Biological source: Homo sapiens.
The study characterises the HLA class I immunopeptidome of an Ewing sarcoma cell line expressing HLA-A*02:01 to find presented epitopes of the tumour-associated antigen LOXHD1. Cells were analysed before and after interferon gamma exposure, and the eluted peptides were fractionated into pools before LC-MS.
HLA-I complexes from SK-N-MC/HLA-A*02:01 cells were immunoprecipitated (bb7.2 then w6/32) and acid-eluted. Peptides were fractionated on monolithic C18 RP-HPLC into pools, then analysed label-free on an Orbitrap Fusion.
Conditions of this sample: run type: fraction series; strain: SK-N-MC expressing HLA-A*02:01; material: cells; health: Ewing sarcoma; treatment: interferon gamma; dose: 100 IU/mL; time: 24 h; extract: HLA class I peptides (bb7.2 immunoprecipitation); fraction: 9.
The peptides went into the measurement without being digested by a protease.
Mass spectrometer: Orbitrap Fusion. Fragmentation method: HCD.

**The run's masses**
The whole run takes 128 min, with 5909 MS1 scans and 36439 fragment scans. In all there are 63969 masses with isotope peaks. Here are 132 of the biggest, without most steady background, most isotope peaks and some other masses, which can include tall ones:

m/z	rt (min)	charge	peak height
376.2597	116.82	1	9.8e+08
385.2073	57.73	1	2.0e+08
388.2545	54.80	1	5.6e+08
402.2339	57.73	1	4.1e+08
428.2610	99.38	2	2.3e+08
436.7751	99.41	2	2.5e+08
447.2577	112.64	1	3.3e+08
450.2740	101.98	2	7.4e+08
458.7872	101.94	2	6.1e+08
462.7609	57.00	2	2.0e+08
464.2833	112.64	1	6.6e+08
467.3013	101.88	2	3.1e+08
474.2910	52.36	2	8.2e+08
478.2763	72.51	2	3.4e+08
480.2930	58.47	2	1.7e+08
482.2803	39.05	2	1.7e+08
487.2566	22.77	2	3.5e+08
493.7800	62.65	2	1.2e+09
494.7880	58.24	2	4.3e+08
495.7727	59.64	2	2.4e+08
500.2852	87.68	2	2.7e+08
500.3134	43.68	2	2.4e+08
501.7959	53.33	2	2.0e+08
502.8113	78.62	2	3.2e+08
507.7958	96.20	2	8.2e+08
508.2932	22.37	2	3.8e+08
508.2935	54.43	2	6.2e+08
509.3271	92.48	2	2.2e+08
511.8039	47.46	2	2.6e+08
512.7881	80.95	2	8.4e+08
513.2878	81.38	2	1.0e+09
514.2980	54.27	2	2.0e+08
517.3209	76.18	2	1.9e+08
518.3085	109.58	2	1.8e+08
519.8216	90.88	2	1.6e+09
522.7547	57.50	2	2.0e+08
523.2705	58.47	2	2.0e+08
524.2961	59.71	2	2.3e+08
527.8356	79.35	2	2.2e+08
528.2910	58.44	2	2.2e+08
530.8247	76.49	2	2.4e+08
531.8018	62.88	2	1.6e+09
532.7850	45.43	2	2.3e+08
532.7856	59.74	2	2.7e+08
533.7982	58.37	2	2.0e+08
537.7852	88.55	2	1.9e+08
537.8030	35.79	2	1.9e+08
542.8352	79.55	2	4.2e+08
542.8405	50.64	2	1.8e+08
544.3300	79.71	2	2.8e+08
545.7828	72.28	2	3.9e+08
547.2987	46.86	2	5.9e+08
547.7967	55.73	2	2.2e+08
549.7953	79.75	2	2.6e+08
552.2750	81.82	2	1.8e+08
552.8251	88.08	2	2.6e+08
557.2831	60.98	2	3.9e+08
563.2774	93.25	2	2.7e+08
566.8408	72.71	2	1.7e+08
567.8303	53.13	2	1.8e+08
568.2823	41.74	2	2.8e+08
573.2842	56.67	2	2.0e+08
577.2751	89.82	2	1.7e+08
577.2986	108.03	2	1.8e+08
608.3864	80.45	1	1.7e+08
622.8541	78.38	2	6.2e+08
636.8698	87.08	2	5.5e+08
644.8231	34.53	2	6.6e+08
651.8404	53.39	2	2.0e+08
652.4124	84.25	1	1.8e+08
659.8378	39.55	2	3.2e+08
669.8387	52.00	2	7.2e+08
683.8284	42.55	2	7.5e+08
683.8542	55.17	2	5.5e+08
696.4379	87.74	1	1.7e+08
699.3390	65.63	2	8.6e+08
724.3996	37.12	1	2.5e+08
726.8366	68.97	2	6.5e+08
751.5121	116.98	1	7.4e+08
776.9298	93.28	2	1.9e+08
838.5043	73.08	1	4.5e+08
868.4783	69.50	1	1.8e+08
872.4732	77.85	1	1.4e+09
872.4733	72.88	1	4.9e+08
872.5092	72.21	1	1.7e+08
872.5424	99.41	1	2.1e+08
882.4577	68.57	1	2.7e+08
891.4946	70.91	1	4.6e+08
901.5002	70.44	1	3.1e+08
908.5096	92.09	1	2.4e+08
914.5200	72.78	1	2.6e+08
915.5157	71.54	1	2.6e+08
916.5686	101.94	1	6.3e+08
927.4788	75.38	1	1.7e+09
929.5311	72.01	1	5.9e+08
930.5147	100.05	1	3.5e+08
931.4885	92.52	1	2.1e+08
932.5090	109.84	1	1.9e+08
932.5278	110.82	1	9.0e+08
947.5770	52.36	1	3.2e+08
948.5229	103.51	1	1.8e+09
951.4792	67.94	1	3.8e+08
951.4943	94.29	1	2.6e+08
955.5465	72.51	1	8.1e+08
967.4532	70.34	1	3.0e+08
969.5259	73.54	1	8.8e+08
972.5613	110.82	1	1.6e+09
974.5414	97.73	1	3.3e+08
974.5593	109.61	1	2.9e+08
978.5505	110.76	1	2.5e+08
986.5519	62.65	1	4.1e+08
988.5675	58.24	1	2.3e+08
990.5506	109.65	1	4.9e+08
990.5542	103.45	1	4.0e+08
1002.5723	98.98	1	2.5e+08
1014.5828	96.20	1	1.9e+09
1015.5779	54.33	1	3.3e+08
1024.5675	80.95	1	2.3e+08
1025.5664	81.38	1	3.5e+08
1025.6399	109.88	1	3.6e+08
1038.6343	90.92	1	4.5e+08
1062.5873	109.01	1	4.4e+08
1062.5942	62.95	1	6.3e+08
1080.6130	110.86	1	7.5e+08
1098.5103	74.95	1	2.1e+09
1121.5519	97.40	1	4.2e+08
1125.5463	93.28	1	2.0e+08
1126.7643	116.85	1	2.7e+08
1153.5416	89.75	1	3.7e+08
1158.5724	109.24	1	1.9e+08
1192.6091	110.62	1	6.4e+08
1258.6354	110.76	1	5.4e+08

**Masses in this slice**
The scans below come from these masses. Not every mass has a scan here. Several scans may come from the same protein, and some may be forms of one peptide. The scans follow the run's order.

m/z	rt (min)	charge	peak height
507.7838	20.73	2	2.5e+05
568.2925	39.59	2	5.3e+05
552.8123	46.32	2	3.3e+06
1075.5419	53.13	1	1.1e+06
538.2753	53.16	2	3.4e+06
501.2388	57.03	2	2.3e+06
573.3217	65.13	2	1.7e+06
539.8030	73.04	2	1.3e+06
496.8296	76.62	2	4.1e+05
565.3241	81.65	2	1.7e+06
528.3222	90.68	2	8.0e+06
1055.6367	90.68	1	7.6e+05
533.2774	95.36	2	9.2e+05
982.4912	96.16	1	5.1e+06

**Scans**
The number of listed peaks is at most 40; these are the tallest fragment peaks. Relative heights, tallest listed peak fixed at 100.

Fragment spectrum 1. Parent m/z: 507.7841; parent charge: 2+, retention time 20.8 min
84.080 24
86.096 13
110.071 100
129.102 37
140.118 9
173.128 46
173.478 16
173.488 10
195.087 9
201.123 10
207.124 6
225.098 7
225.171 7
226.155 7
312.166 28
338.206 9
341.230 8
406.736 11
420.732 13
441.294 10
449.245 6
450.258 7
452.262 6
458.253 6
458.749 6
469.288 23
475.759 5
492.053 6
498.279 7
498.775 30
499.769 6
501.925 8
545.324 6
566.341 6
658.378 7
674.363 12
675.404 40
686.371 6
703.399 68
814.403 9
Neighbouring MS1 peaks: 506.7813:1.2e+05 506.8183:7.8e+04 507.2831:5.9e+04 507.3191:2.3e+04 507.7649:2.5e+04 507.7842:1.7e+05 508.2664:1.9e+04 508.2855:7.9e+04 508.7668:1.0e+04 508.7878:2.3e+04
Peak annotations: 312.166 (y3 +HGV), 341.230 (b3 +RIA), 469.288 (b4 +Q), 566.341 (b5 +P), 703.399 (b6 +H), 420.732 (b7++ +H), 449.245 (b8++ +G), 452.262 (b4-NH3), 686.371 (b6-NH3), 441.294 (a4), 675.404 (a6), 498.775 (prec-H2O++), 195.087 (internal-HG), 86.096 (Imm-L/I), 110.071 (Imm-H)
Likeliest peptide: RIAQPHHGV, confident

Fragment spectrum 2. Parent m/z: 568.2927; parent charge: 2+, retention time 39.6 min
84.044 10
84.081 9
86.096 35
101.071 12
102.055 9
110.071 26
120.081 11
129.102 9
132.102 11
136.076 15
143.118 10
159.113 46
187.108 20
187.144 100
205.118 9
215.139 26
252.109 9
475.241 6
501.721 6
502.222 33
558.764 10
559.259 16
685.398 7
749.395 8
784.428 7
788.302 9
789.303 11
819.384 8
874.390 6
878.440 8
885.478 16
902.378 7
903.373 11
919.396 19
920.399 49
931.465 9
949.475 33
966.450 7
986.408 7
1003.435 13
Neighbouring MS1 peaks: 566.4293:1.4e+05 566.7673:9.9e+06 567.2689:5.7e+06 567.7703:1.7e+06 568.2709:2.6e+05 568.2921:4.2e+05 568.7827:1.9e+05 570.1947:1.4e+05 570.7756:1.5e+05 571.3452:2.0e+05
Peak annotations: 205.118 (y2 +SV), 749.395 (y7), 878.440 (y8 +E), 949.475 (y9 +A), 475.241 (y9++), 187.108 (b2 +SV), 784.428 (b8), 931.465 (b9 +M[Oxidation]), 685.398 (y7-CH4SO), 885.478 (y9-CH4SO), 159.113 (a2), 84.044 (Imm-E-H2O), 86.096 (Imm-L/I), 102.055 (Imm-E)
Likeliest peptide: SVAEGRALM[Oxidation]SV, confident

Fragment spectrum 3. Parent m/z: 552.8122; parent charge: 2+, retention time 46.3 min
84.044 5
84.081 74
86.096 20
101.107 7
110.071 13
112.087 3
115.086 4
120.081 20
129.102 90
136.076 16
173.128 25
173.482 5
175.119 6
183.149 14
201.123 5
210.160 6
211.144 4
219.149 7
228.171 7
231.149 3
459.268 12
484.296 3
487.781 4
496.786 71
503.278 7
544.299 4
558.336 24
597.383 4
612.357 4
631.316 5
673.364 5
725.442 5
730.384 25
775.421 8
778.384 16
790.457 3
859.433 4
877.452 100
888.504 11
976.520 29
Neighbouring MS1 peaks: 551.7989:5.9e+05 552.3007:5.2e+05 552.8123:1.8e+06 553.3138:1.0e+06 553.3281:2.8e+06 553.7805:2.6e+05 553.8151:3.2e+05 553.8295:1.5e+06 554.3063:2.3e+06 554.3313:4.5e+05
Peak annotations: 558.336 (y5), 673.364 (y6 +D), 730.384 (y7 +G), 877.452 (y8 +F), 976.520 (y9 +V), 228.171 (b2 +KV), 210.160 (b2-H2O), 211.144 (b2-NH3), 101.107 (a1), 544.299 (prec-NH3++), 84.081 (Imm-K-NH3), 86.096 (Imm-L/I), 112.087 (Imm-R-NH3), 120.081 (Imm-F)
Likeliest peptide: KVFGDGNLRV, confident

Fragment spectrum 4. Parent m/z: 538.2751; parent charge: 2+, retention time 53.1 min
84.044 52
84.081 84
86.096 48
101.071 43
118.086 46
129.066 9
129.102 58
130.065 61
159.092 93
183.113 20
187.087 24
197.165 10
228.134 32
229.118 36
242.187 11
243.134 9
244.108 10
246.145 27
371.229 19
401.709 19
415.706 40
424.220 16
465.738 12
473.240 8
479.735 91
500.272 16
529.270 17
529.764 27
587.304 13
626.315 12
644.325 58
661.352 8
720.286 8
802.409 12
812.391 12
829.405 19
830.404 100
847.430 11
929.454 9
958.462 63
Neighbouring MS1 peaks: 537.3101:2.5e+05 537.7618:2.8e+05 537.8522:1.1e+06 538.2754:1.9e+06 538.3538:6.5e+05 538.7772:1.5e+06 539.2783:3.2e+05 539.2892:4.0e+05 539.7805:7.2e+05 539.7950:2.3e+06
Peak annotations: 118.086 (y1 +V), 246.145 (y2 +Q), 242.187 (b2 +KL), 371.229 (b3 +E), 500.272 (b4 +E), 587.304 (b5 +S), 644.325 (b6 +G), 830.404 (b7 +W), 415.706 (b7++), 958.462 (b8 +Q), 479.735 (b8++), 228.134 (y2-H2O), 229.118 (y2-NH3), 626.315 (b6-H2O), 812.391 (b7-H2O), 802.409 (a7), 529.270 (prec-H2O++), 529.764 (prec-NH3++), 243.134 (internal-LE), 244.108 (internal-GW), 84.044 (Imm-E-H2O), 84.081 (Imm-K-NH3), 86.096 (Imm-L/I), 101.071 (Imm-Q), 159.092 (Imm-W)
Likeliest peptide: KLEESGWQV, confident

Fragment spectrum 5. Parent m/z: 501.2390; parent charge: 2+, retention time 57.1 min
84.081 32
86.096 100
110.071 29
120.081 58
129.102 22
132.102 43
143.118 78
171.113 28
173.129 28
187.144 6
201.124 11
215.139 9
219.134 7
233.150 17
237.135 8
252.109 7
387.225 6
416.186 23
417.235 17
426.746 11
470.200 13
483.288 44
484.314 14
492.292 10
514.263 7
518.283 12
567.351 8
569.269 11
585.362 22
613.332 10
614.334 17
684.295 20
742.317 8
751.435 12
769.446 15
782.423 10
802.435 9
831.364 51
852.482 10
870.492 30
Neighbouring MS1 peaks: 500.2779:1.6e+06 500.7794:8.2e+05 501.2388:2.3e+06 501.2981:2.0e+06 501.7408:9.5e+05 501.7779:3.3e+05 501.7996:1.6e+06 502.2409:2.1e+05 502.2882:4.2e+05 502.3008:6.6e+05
Peak annotations: 470.200 (y4), 569.269 (y5 +V), 684.295 (y6 +D), 831.364 (y7 +F), 416.186 (y7++), 171.113 (b2 +GL), 514.263 (b5-H2O), 143.118 (a2), 237.135 (internal-VH), 252.109 (internal-HN), 86.096 (Imm-L/I), 110.071 (Imm-H), 120.081 (Imm-F)
Likeliest peptide: GLFDVHNEA, confident
Probably co-isolated: KLLETPSTL/2 at m/z 501.30, with 132.102 (y1), 233.150 (y2), 417.235 (y4), 484.314 (b4), 518.283 (y5), 585.362 (b5), 769.446 (b7), 870.492 (b8)

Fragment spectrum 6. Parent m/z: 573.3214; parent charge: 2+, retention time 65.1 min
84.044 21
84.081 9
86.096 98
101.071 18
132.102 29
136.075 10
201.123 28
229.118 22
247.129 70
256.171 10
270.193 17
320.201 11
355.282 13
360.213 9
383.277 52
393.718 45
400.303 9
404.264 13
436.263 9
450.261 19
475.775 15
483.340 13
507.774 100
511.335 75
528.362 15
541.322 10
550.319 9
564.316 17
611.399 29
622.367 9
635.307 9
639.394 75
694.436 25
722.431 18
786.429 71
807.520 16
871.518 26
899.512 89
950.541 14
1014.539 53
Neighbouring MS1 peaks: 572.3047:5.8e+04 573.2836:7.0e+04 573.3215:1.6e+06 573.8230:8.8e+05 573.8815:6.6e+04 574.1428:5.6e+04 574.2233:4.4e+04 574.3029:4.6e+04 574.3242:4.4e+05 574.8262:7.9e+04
Peak annotations: 132.102 (y1 +I), 247.129 (y2 +D), 360.213 (y3 +I), 635.307 (y5 +QM[Oxidation]), 270.193 (b2 +RL), 383.277 (b3 +L), 511.335 (b4 +Q), 256.171 (b4++), 639.394 (b5 +Q), 320.201 (b5++), 786.429 (b6 +M[Oxidation]), 393.718 (b6++), 899.512 (b7 +I), 450.261 (b7++), 1014.539 (b8 +D), 507.774 (b8++), 229.118 (y2-H2O), 622.367 (b5-NH3), 722.431 (b6-CH4SO), 950.541 (b8-CH4SO), 355.282 (a3), 483.340 (a4), 611.399 (a5), 871.518 (a7), 541.322 (prec-CH4SO++), 564.316 (prec-H2O++), 84.044 (Imm-Q-NH3), 86.096 (Imm-L/I), 101.071 (Imm-Q)
Likeliest peptide: RLLQQM[Oxidation]IDI, confident

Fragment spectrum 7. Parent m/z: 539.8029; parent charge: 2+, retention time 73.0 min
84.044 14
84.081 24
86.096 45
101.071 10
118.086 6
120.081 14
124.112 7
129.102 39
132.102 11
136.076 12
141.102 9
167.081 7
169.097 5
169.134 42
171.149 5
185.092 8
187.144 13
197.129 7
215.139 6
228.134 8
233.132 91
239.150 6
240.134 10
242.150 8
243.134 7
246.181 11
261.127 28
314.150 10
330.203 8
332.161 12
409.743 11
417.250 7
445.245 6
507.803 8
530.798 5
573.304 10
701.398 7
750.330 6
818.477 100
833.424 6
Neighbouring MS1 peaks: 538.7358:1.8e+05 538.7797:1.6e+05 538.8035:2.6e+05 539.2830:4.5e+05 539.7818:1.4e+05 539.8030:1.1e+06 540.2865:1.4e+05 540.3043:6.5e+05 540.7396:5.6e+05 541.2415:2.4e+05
Peak annotations: 118.086 (y1 +V), 246.181 (y2 +K), 818.477 (y7), 409.743 (y7++), 261.127 (b2 +M[Oxidation]L), 833.424 (b7), 197.129 (b2-CH4SO), 233.132 (a2), 507.803 (prec-CH4SO++), 530.798 (prec-H2O++), 167.081 (internal-PS-H2O), 185.092 (internal-PS), 242.150 (internal-LQ), 314.150 (internal-PSF-H2O), 332.161 (internal-PSF), 445.245 (internal-LPSF), 573.304 (internal-PSFLQ), 701.398 (internal-PSFLQK), 84.044 (Imm-Q-NH3), 84.081 (Imm-K-NH3), 86.096 (Imm-L/I), 101.071 (Imm-Q), 120.081 (Imm-F)
Likeliest peptide: M[Oxidation]LPSFLQKV, probable

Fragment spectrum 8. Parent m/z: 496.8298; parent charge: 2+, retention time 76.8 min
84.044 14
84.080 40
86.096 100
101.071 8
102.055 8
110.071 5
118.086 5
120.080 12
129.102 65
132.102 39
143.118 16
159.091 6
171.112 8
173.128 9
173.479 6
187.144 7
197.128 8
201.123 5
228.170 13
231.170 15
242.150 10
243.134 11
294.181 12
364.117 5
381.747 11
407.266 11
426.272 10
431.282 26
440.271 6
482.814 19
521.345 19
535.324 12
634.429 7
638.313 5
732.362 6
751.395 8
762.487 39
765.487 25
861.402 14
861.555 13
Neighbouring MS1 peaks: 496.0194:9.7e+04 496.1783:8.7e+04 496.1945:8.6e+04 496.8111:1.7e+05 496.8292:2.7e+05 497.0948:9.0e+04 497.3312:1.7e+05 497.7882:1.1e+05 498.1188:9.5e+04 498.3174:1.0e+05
Peak annotations: 132.102 (y1 +L), 231.170 (y2 +V), 765.487 (y7), 228.170 (b2 +KV), 521.345 (b5 +PPV), 634.429 (b6 +L), 762.487 (b7 +Q), 381.747 (b7++), 861.555 (b8 +V), 431.282 (b8++), 197.128 (internal-VP), 242.150 (internal-LQ), 294.181 (internal-VPP), 407.266 (internal-PPVL), 535.324 (internal-PPVLQ), 84.044 (Imm-Q-NH3), 84.080 (Imm-K-NH3), 86.096 (Imm-L/I), 101.071 (Imm-Q)
Likeliest peptide: KVPPVLQVL, confident

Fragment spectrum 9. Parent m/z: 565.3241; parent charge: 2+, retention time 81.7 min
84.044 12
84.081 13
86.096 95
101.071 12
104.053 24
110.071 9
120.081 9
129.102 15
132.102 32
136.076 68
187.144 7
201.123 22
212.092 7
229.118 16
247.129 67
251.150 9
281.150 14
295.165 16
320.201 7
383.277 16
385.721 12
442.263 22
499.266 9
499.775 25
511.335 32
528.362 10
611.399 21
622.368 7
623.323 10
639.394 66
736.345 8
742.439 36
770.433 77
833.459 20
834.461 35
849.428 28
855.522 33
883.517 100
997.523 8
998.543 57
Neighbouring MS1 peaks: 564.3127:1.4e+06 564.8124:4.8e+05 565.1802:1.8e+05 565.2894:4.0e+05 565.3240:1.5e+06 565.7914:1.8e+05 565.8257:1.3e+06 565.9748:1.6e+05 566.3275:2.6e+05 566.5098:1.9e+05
Against scan 6, this peptide measures about 15.99 Da lighter. The peaks in common include that scan's b3, b4, b5, b5++, y1 and y2. Moved by the same mass, divided by the ion's charge: scan 6's b6 to 770.433, b6++ to 385.721, b7 to 883.517, b7++ to 442.263, b8 to 998.543.
Peak annotations: 132.102 (y1 +I), 247.129 (y2 +D), 383.277 (b3 +RLL), 511.335 (b4 +Q), 639.394 (b5 +Q), 320.201 (b5++), 770.433 (b6 +M), 385.721 (b6++), 883.517 (b7 +I), 442.263 (b7++), 998.543 (b8 +D), 499.775 (b8++), 229.118 (y2-H2O), 622.368 (b5-NH3), 611.399 (a5), 742.439 (a6), 855.522 (a7), 84.044 (Imm-Q-NH3), 86.096 (Imm-L/I), 101.071 (Imm-Q), 104.053 (Imm-M)
Likeliest peptide: RLLQQMIDI, confident

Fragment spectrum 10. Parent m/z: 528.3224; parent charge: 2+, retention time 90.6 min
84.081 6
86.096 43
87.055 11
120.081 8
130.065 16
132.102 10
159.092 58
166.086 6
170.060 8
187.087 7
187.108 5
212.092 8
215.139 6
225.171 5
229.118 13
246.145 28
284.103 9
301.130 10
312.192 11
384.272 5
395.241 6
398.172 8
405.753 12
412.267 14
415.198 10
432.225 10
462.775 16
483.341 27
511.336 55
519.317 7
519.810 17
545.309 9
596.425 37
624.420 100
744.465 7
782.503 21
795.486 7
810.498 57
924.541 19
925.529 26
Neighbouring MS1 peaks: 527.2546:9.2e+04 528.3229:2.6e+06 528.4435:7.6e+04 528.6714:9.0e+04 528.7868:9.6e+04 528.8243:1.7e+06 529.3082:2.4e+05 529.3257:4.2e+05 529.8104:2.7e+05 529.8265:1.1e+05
Peak annotations: 132.102 (y1 +L), 246.145 (y2 +N), 432.225 (y3 +W), 545.309 (y4 +L), 412.267 (b4), 511.336 (b5 +V), 624.420 (b6 +L), 810.498 (b7 +W), 405.753 (b7++), 924.541 (b8 +N), 462.775 (b8++), 229.118 (y2-NH3), 415.198 (y3-NH3), 395.241 (b4-NH3), 384.272 (a4), 483.341 (a5), 596.425 (a6), 782.503 (a7), 519.317 (prec-H2O++), 519.810 (prec-NH3++), 301.130 (internal-WN), 86.096 (Imm-L/I), 87.055 (Imm-N), 159.092 (Imm-W)
Likeliest peptide: RLAAVLWNL, confident

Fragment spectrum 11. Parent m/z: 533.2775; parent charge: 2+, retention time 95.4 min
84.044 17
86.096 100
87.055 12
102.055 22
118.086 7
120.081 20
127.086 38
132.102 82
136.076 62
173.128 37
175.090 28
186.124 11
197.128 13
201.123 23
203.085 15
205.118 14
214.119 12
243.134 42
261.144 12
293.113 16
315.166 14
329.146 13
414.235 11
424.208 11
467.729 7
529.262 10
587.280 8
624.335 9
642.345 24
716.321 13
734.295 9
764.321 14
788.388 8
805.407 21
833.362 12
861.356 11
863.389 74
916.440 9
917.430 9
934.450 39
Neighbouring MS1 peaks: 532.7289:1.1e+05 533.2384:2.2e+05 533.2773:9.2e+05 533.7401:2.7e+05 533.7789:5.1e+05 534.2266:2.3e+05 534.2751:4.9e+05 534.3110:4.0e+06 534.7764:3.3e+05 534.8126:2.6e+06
Peak annotations: 132.102 (y1 +L), 261.144 (y2 +E), 424.208 (y3 +Y), 201.123 (b2 +SL), 315.166 (b3 +N), 414.235 (b4 +V), 529.262 (b5 +D), 642.345 (b6 +L), 805.407 (b7 +Y), 934.450 (b8 +E), 243.134 (y2-H2O), 624.335 (b6-H2O), 788.388 (b7-NH3), 916.440 (b8-H2O), 917.430 (b8-NH3), 173.128 (a2), 186.124 (internal-NV-CO), 214.119 (internal-NV), 293.113 (internal-YE), 329.146 (internal-NVD), 84.044 (Imm-E-H2O), 86.096 (Imm-L/I), 87.055 (Imm-N), 102.055 (Imm-E), 136.076 (Imm-Y)
Likeliest peptide: SLNVDLYEL, confident

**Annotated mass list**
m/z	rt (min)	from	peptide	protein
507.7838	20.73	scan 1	RIAQPHHGV	DLGAP5
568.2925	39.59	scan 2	SVAEGRALM[Oxidation]SV	DDX41
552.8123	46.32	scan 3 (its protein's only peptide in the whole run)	KVFGDGNLRV	MIB2 (rests on one peptide)
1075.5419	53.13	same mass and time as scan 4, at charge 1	KLEESGWQV	DLGAP5
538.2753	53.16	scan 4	KLEESGWQV	DLGAP5
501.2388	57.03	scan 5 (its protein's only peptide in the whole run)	GLFDVHNEA	RAB2B (rests on one peptide)
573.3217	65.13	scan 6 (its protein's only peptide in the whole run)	RLLQQM[Oxidation]IDI	SPATA13 (or a close relative) (rests on one peptide)
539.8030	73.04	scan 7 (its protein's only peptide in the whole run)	M[Oxidation]LPSFLQKV	OSBPL1A (rests on one peptide)
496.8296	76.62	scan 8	KVPPVLQVL	DDX41
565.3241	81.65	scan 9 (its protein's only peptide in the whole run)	RLLQQMIDI	SPATA13 (or a close relative) (rests on one peptide)
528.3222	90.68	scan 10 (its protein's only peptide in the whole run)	RLAAVLWNL	ADGRL1 (rests on one peptide)
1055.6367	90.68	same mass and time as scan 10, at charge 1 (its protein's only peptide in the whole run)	RLAAVLWNL	ADGRL1 (rests on one peptide)
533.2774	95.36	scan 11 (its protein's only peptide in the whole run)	SLNVDLYEL	LATS2 (rests on one peptide)
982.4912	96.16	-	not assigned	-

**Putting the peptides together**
- Scans 1 and 4: 2 peptides of Disks large-associated protein 5 (DLGAP5, Q15398). These scans cover residues 422-430 and 529-537 of its 846 residues.
- Scans 2 and 8: 2 peptides of Probable ATP-dependent RNA helicase DDX41 (DDX41, Q9UJV9). These scans cover residues 119-129 and 558-566 of its 622 residues.